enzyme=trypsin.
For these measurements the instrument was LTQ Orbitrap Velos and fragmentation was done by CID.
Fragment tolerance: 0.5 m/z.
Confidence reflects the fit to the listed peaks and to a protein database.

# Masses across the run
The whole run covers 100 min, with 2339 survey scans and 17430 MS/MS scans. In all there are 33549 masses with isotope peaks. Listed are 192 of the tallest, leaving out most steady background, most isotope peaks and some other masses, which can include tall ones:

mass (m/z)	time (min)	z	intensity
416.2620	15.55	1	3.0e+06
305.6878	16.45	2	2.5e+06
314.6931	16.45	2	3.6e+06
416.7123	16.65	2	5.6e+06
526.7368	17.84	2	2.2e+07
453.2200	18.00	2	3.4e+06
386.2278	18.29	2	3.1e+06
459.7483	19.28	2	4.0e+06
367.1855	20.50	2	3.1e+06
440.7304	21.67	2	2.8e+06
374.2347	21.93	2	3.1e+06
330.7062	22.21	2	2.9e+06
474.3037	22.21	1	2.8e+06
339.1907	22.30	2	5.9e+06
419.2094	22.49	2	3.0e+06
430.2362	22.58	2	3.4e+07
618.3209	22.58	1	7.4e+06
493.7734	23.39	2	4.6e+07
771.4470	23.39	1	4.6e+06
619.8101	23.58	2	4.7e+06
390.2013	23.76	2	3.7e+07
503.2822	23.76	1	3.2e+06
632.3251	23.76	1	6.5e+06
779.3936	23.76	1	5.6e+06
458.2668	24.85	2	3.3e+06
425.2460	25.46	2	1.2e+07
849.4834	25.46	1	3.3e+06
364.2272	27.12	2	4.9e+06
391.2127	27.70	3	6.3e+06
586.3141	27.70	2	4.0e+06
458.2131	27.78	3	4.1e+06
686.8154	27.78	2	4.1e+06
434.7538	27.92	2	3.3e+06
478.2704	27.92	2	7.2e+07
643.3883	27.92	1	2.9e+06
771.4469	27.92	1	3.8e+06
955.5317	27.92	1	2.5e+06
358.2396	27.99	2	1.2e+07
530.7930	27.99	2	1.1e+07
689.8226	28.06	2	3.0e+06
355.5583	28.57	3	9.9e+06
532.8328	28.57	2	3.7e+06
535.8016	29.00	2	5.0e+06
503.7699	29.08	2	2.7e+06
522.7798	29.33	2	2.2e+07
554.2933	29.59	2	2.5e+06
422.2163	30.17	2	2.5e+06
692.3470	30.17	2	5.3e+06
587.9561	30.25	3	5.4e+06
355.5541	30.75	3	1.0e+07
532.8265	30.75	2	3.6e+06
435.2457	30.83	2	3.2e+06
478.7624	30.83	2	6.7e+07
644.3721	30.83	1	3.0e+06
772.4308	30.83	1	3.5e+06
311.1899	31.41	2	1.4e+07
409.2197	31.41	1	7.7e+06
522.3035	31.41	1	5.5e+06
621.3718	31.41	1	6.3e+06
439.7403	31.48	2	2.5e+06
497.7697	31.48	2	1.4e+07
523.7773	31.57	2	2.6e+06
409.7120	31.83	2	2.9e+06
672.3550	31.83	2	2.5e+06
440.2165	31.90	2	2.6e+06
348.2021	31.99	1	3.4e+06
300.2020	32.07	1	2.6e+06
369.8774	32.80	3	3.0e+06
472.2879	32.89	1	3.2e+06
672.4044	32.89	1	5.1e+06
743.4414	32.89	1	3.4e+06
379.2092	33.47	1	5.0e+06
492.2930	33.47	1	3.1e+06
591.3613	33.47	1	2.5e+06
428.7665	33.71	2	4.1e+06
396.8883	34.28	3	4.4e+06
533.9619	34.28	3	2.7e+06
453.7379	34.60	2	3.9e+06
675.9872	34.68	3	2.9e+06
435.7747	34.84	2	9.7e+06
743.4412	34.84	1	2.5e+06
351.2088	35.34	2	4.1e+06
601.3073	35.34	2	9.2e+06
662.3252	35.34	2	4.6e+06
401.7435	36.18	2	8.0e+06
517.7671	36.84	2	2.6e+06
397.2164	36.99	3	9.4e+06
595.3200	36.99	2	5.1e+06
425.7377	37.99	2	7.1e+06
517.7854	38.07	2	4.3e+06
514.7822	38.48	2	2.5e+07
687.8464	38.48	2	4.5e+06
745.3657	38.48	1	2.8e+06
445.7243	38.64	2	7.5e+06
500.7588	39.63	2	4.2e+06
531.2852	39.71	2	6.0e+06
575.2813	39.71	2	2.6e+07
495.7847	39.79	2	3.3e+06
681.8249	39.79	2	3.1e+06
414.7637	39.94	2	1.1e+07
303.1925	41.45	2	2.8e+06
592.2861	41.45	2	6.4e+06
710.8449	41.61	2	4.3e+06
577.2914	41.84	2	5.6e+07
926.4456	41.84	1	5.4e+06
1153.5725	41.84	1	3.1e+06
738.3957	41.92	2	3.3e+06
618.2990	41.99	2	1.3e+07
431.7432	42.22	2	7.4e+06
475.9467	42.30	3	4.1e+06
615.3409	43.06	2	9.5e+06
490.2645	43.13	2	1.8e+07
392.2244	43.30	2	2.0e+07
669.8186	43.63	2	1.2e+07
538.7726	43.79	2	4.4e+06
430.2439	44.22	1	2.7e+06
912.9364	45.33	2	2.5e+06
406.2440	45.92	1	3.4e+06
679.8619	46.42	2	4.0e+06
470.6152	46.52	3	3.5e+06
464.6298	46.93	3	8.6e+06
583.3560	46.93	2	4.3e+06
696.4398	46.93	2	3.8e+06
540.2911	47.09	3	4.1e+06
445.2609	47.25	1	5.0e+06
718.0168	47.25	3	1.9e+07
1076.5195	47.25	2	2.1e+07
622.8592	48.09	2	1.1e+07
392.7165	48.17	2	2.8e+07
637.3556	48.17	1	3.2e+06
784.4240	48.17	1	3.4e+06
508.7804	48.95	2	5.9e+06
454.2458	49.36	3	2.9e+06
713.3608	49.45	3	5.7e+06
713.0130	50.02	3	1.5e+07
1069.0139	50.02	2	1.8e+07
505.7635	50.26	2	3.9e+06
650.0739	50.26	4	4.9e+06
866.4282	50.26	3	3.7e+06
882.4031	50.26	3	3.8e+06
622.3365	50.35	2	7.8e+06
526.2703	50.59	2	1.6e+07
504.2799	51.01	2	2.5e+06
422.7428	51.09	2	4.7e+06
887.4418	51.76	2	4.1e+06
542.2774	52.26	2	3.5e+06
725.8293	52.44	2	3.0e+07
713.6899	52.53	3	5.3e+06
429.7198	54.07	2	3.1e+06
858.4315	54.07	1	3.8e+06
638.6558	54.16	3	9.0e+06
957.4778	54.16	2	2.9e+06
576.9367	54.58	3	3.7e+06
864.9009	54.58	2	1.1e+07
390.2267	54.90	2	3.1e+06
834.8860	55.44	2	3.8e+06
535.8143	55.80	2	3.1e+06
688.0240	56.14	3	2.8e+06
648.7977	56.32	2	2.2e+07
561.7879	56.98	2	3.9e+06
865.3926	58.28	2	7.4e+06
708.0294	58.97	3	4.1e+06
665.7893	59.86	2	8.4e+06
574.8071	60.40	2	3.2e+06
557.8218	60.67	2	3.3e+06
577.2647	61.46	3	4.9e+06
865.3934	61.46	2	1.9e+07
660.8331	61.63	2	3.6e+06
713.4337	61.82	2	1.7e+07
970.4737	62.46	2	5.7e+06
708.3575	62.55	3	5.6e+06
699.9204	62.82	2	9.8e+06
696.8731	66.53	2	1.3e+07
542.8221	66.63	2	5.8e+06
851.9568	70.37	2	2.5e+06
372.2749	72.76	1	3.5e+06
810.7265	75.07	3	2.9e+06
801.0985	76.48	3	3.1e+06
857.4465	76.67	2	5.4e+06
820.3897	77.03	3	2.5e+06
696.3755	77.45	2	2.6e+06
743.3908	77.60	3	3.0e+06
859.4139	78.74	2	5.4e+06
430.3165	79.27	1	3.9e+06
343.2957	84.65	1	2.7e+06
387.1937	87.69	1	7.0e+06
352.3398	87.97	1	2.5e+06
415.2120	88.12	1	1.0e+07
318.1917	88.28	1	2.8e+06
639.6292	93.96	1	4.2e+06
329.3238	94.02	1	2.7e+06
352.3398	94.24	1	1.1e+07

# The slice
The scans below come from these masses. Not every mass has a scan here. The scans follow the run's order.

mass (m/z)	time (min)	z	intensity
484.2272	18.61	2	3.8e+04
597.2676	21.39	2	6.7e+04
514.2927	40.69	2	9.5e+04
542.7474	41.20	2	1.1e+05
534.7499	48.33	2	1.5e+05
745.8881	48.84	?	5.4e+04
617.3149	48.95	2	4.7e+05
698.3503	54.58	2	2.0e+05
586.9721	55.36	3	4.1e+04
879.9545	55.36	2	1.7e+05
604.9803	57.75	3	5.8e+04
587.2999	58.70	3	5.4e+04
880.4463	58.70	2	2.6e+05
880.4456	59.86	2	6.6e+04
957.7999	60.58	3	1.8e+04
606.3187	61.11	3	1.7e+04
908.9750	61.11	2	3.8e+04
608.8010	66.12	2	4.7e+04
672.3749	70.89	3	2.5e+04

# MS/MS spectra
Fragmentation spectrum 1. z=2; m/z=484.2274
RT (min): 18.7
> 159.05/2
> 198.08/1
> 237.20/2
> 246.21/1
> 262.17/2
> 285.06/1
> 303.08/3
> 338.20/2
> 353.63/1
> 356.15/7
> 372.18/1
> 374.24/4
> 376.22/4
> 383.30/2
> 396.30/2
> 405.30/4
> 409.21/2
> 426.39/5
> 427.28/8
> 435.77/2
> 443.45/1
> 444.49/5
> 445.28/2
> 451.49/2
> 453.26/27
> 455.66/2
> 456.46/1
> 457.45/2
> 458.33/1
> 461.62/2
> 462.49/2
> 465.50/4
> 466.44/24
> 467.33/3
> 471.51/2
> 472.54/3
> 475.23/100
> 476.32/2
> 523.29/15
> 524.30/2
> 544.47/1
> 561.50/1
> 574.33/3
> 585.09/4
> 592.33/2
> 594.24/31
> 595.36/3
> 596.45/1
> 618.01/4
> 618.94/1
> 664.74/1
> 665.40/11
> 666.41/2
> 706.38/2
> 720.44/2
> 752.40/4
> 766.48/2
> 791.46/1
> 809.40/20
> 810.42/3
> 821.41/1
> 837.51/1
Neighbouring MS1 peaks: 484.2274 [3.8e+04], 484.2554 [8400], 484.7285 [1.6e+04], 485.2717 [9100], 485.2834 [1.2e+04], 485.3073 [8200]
Peptide: GTGSAAFNDK (prob. 99%)
What each peak is: 475.23 p-H2O²⁺ | 594.24 y5 | 809.40 y8 | 523.29 y4 | 665.40 y6 | 427.28 b6-H2O | 356.15 b5-H2O | 376.22 y3 | 405.30 y8²⁺ | 374.24 b5 | 752.40 y7 | 574.33 b7-H2O | 595.36 y5 isotope | 303.08 b4 | 810.42 y8 isotope | 445.28 b6 | 666.41 y6 isotope | 524.30 y4 isotope

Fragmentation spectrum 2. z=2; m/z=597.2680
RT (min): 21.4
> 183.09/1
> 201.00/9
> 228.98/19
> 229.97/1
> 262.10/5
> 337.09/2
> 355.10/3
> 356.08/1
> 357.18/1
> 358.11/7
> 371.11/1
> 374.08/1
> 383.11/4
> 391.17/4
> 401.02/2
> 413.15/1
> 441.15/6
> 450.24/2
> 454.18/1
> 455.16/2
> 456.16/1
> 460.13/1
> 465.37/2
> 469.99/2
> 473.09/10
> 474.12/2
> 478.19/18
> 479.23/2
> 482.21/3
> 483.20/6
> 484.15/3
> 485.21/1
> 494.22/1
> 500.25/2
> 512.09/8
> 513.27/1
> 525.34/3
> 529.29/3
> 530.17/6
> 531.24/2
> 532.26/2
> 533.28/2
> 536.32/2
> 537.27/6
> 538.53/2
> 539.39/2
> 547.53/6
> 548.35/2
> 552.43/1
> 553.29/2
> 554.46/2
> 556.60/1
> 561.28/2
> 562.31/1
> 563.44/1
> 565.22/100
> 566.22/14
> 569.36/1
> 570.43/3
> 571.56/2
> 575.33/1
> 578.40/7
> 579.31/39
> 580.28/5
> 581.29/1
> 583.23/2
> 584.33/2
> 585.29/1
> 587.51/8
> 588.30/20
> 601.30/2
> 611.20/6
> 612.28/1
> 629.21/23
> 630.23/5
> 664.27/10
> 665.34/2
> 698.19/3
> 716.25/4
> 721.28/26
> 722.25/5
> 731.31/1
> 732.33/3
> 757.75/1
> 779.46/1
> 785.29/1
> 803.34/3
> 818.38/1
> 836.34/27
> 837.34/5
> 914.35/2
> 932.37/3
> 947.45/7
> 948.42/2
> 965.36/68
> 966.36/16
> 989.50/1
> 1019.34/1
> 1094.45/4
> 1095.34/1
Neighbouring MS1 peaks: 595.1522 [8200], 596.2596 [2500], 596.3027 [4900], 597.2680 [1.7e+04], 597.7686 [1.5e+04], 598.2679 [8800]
Peptide: VEEN(+0.98)GVSSESR (prob. 99%)
What each peak is: 565.22 y5 | 965.36 y9 | 836.34 y8 | 721.28 y7 | 629.21 b6 | 588.30 p-H2O²⁺ | 228.98 b2 | 478.19 y4 | 966.36 y9 isotope | 566.22 y5 isotope | 473.09 b4 | 664.27 y6 | 201.00 a2 | 512.09 b5-H2O | 358.11 b3 | 947.45 y9-H2O | 611.20 b6-H2O | 483.20 y9²⁺ | 530.17 b5 | 262.10 y2 | 722.25 y7 isotope | 630.23 b6 isotope | 837.34 y8 isotope | 716.25 b7 | 391.17 y3 | 1094.45 y10 | 698.19 b7-H2O | 932.37 b9 | 803.34 b8 | 474.12 b4 isotope | 479.23 y4 isotope | 665.34 y6 isotope | 531.24 b5 isotope | 513.27 b5-H2O isotope | 1095.34 y10 isotope

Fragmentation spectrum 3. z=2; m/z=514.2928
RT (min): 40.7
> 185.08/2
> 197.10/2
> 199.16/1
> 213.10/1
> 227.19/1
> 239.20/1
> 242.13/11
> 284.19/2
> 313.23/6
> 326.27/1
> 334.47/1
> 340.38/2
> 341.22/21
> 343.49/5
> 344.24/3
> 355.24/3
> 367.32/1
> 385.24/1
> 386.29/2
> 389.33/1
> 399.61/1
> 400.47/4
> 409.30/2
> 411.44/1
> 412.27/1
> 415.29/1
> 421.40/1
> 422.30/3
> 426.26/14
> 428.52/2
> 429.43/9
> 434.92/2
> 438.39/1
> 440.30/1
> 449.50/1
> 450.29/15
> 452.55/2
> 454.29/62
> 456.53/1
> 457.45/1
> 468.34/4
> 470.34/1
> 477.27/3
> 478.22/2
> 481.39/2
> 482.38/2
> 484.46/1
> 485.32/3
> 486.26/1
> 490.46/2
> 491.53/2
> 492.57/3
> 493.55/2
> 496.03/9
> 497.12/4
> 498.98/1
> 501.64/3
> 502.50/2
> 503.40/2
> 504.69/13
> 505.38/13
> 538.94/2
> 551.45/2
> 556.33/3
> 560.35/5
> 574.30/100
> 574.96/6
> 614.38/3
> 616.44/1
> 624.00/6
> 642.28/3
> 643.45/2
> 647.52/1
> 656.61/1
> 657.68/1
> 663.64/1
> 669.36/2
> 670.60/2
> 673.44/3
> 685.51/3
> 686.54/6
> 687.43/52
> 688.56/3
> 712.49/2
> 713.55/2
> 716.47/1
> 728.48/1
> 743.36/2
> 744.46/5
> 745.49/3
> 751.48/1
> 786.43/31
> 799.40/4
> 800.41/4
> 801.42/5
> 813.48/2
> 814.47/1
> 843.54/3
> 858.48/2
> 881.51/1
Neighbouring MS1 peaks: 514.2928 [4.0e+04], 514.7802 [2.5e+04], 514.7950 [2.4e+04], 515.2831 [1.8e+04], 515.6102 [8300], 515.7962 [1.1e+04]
Peptide: GALVLPN(+0.98)GTGK (prob. 85%)
What each peak is: 574.30 y6 | 454.29 b5 | 687.43 y7 | 786.43 y8 | 341.22 b4 | 450.29 y9²⁺ | 426.26 a5 | 505.38 p-H2O²⁺ | 242.13 b3 | 313.23 a4 | 556.33 y6-H2O | 477.27 y5 | 688.56 y7 isotope

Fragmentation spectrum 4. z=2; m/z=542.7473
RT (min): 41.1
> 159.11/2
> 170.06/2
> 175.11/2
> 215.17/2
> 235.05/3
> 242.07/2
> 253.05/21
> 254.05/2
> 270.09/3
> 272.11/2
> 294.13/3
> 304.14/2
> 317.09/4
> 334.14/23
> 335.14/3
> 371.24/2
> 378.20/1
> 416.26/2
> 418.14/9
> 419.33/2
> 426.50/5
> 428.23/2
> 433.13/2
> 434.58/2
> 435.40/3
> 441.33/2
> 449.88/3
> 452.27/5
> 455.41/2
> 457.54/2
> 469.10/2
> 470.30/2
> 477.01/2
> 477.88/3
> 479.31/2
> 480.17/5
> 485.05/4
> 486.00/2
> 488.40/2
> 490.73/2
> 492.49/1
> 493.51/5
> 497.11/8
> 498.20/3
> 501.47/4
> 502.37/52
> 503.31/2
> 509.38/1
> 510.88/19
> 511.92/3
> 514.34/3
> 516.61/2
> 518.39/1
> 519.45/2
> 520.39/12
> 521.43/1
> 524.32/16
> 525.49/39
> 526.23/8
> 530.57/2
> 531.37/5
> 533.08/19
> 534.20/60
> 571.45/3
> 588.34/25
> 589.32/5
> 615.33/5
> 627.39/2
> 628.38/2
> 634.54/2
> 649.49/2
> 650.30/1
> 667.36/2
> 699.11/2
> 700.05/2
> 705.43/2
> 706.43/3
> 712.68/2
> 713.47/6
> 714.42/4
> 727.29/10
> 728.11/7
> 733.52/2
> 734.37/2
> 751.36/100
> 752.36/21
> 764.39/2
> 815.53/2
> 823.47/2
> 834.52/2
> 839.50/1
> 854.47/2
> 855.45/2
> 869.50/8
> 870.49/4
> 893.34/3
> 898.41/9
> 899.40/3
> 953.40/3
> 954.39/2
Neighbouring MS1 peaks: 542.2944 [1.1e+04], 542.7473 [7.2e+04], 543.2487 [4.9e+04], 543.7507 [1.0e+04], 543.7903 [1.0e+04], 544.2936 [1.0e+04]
Peptide: WM(+15.99)YGLNER (prob. 99%)
What each peak is: 751.36 y6 | 534.20 p-H2O²⁺ | 588.34 y5 | 334.14 b2 | 752.36 y6 isotope | 898.41 y7 | 418.14 y3 | 497.11 b3 | 526.23 a4 | 531.37 y4 | 589.32 y5 isotope | 893.34 b7-NH3 | 514.34 y4-NH3 | 498.20 b3 isotope | 899.40 y7 isotope | 419.33 y3 isotope | 175.11 y1 | 667.36 b5 | 734.37 y6-NH3 | 304.14 y2

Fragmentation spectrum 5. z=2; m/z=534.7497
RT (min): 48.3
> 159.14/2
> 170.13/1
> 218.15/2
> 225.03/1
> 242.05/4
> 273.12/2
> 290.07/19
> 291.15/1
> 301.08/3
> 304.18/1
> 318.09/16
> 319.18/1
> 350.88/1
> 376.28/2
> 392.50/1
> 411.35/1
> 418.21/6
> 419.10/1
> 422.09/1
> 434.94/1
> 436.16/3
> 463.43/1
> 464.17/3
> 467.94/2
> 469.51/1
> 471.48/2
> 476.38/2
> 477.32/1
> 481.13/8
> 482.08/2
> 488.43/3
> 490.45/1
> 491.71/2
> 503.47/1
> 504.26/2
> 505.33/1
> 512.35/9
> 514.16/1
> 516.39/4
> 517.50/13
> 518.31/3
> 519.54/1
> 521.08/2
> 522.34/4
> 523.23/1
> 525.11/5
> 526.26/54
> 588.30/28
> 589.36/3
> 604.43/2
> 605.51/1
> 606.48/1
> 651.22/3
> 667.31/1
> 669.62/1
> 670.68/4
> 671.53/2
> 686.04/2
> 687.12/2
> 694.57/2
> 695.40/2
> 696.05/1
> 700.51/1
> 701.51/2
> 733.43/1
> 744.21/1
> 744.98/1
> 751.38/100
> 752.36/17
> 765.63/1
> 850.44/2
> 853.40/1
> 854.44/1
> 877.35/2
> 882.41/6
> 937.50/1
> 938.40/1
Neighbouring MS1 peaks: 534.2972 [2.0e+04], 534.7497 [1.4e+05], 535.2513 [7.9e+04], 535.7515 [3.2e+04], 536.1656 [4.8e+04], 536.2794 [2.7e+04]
Relative to scan 4, this peptide measures about 16.00 Da lighter. Shared peaks include that scan's y3, y5 and y6. Shifted by that mass: that scan's b2 to 318.09, b3 to 481.13, b5 to 651.22, y7 to 882.41.
Peptide: WMYGLNER (prob. 95%)
What each peak is: 751.38 y6 | 588.30 y5 | 290.07 a2 | 752.36 y6 isotope | 318.09 b2 | 481.13 b3 | 882.41 y7 | 418.21 y3 | 301.08 b2-NH3 | 651.22 b5 | 589.36 y5 isotope | 464.17 b3-NH3 | 376.28 y6²⁺ | 877.35 b7-NH3 | 482.08 b3 isotope | 419.10 y3 isotope

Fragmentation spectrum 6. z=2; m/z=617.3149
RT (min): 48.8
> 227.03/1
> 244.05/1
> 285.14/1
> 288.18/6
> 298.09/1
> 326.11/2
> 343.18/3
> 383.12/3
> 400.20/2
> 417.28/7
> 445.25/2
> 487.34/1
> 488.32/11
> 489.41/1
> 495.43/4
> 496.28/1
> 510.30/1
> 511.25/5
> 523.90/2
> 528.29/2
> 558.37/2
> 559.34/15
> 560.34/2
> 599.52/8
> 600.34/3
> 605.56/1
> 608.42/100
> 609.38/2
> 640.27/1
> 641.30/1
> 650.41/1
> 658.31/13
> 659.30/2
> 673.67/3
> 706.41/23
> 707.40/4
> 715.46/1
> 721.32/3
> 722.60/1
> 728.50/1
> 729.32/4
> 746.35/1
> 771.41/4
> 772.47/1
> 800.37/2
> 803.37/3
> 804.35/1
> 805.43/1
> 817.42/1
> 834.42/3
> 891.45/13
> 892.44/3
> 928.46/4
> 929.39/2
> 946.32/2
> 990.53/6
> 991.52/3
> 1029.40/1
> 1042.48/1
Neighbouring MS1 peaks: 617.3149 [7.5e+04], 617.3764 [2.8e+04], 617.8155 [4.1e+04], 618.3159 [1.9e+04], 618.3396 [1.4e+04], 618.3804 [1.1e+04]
Peptide: QDVGQFAAEIR (prob. 99%)
What each peak is: 608.42 p-H2O²⁺ | 706.41 y6 | 559.34 y5 | 658.31 b6-NH3 | 891.45 y8 | 488.32 y4 | 417.28 y3 | 990.53 y9 | 288.18 y2 | 511.25 b5-NH3 | 729.32 b7-NH3 | 928.46 b9-H2O | 707.40 y6 isotope | 991.52 y9 isotope | 834.42 y7 | 892.44 y8 isotope | 343.18 b3 | 383.12 b4-NH3 | 326.11 b3-NH3 | 659.30 b6-NH3 isotope | 560.34 y5 isotope | 800.37 b8-NH3 | 489.41 y4 isotope

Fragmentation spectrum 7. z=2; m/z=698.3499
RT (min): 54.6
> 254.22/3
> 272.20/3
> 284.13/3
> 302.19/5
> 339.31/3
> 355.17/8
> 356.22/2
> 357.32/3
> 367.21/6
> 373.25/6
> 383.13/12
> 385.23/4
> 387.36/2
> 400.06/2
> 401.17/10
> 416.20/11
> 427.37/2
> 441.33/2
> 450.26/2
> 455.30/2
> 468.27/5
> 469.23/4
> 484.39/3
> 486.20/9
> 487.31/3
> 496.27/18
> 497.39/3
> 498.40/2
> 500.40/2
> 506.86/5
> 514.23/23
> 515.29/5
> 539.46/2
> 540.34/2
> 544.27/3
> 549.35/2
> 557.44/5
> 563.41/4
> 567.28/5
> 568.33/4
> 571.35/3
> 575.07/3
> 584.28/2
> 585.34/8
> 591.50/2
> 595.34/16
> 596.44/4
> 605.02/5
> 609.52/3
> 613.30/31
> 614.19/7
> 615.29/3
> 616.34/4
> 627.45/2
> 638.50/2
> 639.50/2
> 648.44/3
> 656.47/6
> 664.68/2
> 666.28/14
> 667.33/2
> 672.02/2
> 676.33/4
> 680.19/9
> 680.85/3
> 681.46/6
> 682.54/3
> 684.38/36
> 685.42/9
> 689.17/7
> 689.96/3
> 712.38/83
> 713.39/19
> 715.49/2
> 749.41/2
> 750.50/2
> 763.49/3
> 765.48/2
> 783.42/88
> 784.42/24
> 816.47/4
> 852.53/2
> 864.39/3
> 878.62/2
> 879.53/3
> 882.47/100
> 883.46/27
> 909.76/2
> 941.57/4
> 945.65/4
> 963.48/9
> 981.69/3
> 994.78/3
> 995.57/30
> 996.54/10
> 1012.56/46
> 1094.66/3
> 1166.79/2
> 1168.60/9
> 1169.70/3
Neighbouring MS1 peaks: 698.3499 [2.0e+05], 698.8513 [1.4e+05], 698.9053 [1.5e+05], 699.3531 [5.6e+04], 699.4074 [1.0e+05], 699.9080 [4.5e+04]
Peptide: EGDVIVAPAGSIMH (prob. 99%)
What each peak is: 882.47 y9 | 783.42 y8 | 712.38 y7 | 684.38 b7 | 613.30 b6 | 995.57 y10 | 883.46 y9 isotope | 784.42 y8 isotope | 514.23 b5 | 713.39 y7 isotope | 496.27 b5-H2O | 595.34 b6-H2O | 666.28 b7-H2O | 996.54 b11 | 401.17 b4 | 486.20 a5 | 685.42 b7 isotope | 585.34 a6 | 614.19 b6 isotope | 373.25 a4 | 302.19 b3 | 515.29 b5 isotope | 596.44 b6-H2O isotope | 497.39 b5-H2O isotope | 544.27 y5 | 1094.66 y11 | 615.29 y6 | 284.13 b3-H2O | 763.49 b8-H2O | 765.48 y8-H2O | 852.53 b9

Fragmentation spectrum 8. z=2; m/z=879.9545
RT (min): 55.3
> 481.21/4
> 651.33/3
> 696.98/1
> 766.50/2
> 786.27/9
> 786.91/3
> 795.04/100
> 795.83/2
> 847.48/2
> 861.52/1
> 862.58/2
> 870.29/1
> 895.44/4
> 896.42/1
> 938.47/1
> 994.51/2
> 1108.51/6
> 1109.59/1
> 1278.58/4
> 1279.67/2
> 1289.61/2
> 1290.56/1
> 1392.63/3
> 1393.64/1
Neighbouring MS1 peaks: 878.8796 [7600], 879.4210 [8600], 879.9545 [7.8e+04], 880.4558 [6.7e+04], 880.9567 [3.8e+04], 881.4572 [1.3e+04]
Peptide: AVPVNGLNVEDAVNYGK (prob. 99%)
What each peak is: 795.04 y15²⁺ | 786.27 y15-H2O²⁺ or y15-NH3²⁺ | 895.44 y8 | 847.48 b9-NH3 | 896.42 y8 isotope

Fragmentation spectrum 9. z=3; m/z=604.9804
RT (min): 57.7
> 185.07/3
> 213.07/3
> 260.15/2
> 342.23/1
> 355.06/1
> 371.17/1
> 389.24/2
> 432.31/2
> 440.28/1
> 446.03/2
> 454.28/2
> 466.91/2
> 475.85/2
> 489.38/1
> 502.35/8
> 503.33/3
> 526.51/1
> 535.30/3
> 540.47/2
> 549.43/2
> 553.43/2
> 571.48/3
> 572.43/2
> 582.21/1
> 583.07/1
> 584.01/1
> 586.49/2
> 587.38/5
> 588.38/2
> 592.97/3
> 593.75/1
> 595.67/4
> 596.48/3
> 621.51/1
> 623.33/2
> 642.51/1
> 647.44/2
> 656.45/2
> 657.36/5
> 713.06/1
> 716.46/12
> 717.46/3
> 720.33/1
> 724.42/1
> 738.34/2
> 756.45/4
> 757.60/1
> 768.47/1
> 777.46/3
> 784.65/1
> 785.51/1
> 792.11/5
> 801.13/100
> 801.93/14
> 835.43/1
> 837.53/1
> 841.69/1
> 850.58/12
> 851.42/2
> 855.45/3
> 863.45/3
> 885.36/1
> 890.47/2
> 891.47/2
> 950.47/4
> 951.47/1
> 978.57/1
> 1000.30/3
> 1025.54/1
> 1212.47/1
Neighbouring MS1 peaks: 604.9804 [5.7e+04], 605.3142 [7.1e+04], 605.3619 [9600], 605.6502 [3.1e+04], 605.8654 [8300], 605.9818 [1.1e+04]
Peptide: IVSKYEDDFDVIEIK (prob. 99%)
What each peak is: 801.13 y13²⁺ | 850.58 y14²⁺ | 716.46 y6 | 502.35 y4 | 950.47 b8 | 717.46 y6 isotope | 213.07 b2 | 777.46 b13²⁺ | 863.45 y7 | 503.33 y4 isotope | 549.43 b9²⁺ | 540.47 b9-H2O²⁺ | 951.47 b8 isotope

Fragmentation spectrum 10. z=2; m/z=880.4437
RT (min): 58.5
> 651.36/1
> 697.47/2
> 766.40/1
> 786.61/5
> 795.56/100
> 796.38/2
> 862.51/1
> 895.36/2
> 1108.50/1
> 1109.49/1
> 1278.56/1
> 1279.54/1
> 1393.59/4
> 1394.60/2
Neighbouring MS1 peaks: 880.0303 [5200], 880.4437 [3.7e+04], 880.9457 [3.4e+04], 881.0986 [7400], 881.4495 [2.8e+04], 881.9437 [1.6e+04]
Peptide: AVPVN(+0.98)GLNVEDAVNYGK (prob. 95%)
What each peak is: 795.56 y15²⁺ | 786.61 y15-H2O²⁺ | 651.36 y6

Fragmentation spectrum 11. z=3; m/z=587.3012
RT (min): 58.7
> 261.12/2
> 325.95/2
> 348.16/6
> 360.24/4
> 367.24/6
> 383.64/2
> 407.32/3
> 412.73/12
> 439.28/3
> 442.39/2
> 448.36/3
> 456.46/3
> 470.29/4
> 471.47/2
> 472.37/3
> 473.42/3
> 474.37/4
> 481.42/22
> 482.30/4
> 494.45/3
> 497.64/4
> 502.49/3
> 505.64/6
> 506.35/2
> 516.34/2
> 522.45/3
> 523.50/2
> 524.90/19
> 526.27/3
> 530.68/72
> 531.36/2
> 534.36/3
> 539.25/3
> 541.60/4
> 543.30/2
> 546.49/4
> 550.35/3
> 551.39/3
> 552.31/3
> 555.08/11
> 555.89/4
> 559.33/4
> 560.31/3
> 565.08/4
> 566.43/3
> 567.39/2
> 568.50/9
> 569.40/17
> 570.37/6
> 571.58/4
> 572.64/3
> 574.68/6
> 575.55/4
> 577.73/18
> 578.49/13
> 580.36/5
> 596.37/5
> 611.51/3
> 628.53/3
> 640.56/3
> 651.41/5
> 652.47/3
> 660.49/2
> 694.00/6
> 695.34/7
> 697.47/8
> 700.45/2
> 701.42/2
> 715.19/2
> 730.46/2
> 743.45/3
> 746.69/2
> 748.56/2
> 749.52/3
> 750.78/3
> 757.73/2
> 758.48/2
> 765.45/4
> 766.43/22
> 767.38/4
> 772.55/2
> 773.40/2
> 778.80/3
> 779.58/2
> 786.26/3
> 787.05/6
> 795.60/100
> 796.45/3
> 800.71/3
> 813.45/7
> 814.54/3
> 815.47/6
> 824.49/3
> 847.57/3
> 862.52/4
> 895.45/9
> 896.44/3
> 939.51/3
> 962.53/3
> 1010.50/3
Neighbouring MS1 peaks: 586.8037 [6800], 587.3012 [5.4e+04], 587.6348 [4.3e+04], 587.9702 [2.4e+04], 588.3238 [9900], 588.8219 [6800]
Peptide: AVPVN(+0.98)GLNVEDAVNYGK (prob. 98%)
What each peak is: 795.60 y15²⁺ | 766.43 y7 or b8 | 481.42 y4 | 555.08 y10²⁺ | 895.45 y8 | 697.47 y13²⁺ or b14²⁺ | 651.41 y6 | 580.36 y5 | 896.44 y8 isotope | 539.25 b6

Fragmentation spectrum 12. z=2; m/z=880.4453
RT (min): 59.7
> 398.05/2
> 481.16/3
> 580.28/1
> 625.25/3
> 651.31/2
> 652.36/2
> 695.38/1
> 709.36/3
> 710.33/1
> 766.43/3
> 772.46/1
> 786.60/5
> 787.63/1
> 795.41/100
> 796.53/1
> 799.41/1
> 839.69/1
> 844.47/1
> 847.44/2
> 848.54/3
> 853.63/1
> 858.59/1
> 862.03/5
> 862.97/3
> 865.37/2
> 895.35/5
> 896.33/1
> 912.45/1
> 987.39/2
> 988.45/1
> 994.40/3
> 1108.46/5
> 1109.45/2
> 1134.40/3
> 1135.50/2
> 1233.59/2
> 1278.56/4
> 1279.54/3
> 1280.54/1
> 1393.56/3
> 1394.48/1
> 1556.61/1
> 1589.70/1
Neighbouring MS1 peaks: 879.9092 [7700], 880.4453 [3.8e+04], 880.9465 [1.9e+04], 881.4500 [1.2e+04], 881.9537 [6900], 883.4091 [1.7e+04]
Same neutral mass as scan 11, at another charge. Shared peaks include that scan's y4, y5, y6, y8 and y15²⁺.
Peptide: AVPVN(+0.98)GLNVEDAVNYGK (prob. 95%)
What each peak is: 795.41 y15²⁺ | 1108.46 y10 | 895.35 y8 | 1278.56 y12 | 1279.54 b13 | 481.16 y4 | 1109.45 b11 | 847.44 b9-H2O | 651.31 y6 | 865.37 b9 | 896.33 y8 isotope | 580.28 y5 | 1280.54 b13 isotope

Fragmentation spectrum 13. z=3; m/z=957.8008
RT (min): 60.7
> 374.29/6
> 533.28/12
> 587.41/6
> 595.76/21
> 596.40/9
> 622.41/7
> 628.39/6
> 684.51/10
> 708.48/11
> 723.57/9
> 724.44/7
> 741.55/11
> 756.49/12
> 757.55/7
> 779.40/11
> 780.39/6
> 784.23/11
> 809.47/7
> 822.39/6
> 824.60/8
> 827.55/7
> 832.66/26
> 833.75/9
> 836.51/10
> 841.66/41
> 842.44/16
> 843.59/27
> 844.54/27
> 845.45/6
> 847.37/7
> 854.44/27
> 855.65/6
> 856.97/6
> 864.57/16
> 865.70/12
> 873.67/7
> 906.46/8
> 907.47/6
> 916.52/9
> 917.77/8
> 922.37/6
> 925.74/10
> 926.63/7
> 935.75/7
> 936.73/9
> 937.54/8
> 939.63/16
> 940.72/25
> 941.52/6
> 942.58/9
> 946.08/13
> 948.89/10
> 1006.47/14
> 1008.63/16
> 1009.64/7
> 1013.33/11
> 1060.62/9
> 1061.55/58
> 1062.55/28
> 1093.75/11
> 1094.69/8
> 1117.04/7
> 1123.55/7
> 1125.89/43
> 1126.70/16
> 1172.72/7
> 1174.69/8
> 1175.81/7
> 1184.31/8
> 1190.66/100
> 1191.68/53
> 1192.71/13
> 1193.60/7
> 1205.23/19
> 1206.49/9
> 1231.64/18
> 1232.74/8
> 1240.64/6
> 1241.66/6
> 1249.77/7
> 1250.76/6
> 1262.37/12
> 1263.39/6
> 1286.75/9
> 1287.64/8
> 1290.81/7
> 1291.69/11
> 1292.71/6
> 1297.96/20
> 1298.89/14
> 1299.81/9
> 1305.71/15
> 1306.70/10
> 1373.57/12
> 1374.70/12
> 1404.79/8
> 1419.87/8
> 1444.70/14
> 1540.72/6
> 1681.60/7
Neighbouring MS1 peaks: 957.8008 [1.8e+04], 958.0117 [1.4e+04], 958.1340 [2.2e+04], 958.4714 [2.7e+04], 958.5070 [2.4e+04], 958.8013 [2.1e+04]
Peptide: YNADGTPKPDFVM(+15.99)NDPSYSGVILVAGK (prob. 99%)
What each peak is: 1190.66 y12 | 1191.68 y12 isotope | 1125.89 y21²⁺ | 841.66 b15²⁺ | 843.59 y9 | 1297.96 y25²⁺ | 1305.71 y13 or b12 | 756.49 y8 | 1262.37 y24²⁺ | 784.23 y15²⁺ or b14²⁺ | 1093.75 y11 | 1013.33 y19²⁺ | 1206.49 b11 | 824.60 y16-H2O²⁺ | 1419.87 y14 | 1094.69 y11 isotope | 757.55 y8 isotope | 1681.60 b15 | 622.41 b6 | 847.37 b8 | 1249.77 b23²⁺ | 1172.72 y12-H2O | 1240.64 b23-H2O²⁺ | 374.29 y4

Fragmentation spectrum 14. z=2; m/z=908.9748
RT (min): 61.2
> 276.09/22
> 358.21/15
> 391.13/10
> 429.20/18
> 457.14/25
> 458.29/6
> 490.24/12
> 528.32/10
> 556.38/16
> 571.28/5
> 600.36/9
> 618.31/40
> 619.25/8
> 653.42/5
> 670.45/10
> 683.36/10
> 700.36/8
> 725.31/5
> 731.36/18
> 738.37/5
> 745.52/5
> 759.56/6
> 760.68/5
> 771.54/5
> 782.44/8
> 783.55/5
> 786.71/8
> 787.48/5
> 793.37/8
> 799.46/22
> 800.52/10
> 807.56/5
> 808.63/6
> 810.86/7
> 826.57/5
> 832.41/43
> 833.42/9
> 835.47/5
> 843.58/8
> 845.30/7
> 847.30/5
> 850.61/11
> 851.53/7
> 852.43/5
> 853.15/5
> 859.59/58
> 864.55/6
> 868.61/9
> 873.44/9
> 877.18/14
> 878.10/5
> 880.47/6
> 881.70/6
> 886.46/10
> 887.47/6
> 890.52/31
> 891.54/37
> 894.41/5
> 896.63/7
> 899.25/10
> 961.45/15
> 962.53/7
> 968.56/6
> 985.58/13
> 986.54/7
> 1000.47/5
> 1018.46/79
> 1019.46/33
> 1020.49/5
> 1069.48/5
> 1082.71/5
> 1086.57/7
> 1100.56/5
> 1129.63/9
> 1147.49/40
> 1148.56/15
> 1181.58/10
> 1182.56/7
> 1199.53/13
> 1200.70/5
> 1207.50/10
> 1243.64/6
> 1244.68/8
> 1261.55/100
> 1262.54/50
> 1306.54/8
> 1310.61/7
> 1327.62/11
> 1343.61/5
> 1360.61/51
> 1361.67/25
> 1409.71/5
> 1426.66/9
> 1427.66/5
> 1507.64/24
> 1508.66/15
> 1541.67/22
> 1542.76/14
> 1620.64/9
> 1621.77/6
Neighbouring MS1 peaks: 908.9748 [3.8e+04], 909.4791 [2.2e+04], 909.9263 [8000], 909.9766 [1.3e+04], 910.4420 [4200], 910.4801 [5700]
Peptide: VPLFVNEGETIQVDTR (prob. 99%)
What each peak is: 1261.55 y11 | 1018.46 y9 | 859.59 y15²⁺ | 1360.61 y12 | 1262.54 y11 isotope | 832.41 y7 | 1147.49 y10 | 618.31 y5 | 1019.46 y9 isotope | 457.14 b4 | 1361.67 y12 isotope | 1507.64 y13 | 1541.67 b14 | 799.46 b7 | 276.09 y2 | 731.36 y6 | 429.20 a4 | 556.38 b5 | 1508.66 y13 isotope | 961.45 y8 | 1148.56 y10 isotope | 1542.76 b14 isotope | 1199.53 b11 | 985.58 b9 | 490.24 y4 | 850.61 y15-H2O²⁺ | 1327.62 b12 | 1181.58 b11-H2O | 800.52 b7 isotope | 670.45 b6 | 391.13 y3 | 528.32 a5 | 1620.64 y14 | 1426.66 b13 | 833.42 y7 isotope | 619.25 y5 isotope | 782.44 b7-NH3 | 962.53 y8 isotope | 810.86 y14²⁺ | 986.54 b9 isotope | 1310.61 b12-NH3 | 1086.57 b10 | 968.56 b9-NH3 | 1243.64 y11-H2O | 1621.77 y14 isotope | 458.29 b4 isotope | 1427.66 b13 isotope | 1000.47 y9-H2O | 653.42 b6-NH3 | 1200.70 b11 isotope | 1343.61 y12-NH3 | 1069.48 b10-NH3 | 783.55 b7-NH3 isotope | 1409.71 b13-NH3

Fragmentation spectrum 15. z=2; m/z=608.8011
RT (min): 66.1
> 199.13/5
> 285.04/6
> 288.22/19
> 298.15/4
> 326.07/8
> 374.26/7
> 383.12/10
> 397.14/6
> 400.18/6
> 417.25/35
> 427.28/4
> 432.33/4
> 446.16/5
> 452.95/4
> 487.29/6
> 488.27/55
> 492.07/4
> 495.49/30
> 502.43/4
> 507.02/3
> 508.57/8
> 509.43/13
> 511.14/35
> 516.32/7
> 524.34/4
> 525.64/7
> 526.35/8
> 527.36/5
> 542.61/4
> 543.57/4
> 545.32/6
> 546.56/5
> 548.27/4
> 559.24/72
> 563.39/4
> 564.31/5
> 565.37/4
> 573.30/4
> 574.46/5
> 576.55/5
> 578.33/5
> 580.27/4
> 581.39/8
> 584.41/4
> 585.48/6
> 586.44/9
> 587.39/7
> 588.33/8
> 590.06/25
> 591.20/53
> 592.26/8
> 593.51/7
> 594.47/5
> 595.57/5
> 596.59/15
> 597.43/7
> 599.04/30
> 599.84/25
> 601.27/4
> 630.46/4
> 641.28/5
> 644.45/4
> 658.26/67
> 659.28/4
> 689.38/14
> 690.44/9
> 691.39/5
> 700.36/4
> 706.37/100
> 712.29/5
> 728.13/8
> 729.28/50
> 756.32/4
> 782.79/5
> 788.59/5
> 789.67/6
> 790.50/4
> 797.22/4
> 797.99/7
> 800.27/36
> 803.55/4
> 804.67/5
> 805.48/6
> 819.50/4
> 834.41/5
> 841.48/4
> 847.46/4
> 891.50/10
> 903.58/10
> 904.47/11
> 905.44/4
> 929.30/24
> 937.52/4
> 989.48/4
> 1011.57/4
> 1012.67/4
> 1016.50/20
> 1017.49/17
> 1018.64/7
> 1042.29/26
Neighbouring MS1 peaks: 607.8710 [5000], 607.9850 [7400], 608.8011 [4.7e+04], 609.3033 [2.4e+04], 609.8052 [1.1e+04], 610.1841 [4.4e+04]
Compared with scan 6, this peptide measures about 17.03 Da lighter. The peaks in common include scan 6's y2, y3, y4, y5, y6, y7 and y8. Moved by the same mass: that scan's b3 to 326.07.
Peptide: (-17.03)-QDVGQFAAEIR (prob. 99%)
What each peak is: 706.37 y6 | 559.24 y5 | 658.26 b6 | 488.27 y4 | 729.28 b7 | 800.27 b8 | 511.14 b5 | 417.25 y3 | 929.30 b9 | 288.22 y2 | 689.38 y6-NH3 | 383.12 b4 | 891.50 y8 | 326.07 b3 | 400.18 y3-NH3 | 834.41 y7 | 641.28 b6-NH3 | 712.29 b7-NH3 | 199.13 a2 | 298.15 a3 | 659.28 b6 isotope

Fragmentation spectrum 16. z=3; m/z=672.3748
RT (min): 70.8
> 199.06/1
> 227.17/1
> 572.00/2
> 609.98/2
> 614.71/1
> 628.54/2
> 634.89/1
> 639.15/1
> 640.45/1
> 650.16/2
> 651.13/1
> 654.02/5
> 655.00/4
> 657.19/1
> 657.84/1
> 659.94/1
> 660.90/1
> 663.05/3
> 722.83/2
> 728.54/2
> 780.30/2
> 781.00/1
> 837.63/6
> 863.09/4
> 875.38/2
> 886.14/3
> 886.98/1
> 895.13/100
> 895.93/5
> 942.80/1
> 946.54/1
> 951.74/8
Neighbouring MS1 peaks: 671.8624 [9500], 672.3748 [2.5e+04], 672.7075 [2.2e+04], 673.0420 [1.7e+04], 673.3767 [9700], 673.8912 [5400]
Peptide: LIDNDLIVLDKLTM(+15.99)SAPK (prob. 90%)
What each peak is: 895.13 y16²⁺ | 951.74 y17²⁺ | 837.63 y15²⁺ | 886.14 y16-H2O²⁺ | 609.98 y11²⁺ | 650.16 y6 | 651.13 y6 isotope

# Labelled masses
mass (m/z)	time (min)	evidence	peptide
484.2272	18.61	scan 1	GTGSAAFNDK
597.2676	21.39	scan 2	VEEN(+0.98)GVSSESR
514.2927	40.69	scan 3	GALVLPN(+0.98)GTGK
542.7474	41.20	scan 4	WM(+15.99)YGLNER
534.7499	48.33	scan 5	WMYGLNER
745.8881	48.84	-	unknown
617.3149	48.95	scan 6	QDVGQFAAEIR
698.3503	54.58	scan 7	EGDVIVAPAGSIMH
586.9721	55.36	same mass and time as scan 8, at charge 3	AVPVNGLNVEDAVNYGK
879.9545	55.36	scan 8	AVPVNGLNVEDAVNYGK
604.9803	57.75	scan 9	IVSKYEDDFDVIEIK
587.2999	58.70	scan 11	AVPVN(+0.98)GLNVEDAVNYGK
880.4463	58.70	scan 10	AVPVN(+0.98)GLNVEDAVNYGK
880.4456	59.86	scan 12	AVPVN(+0.98)GLNVEDAVNYGK
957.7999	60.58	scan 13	YNADGTPKPDFVM(+15.99)NDPSYSGVILVAGK
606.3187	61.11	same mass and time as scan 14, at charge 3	VPLFVNEGETIQVDTR
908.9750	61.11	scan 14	VPLFVNEGETIQVDTR
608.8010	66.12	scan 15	(-17.03)-QDVGQFAAEIR
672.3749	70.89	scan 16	LIDNDLIVLDKLTM(+15.99)SAPK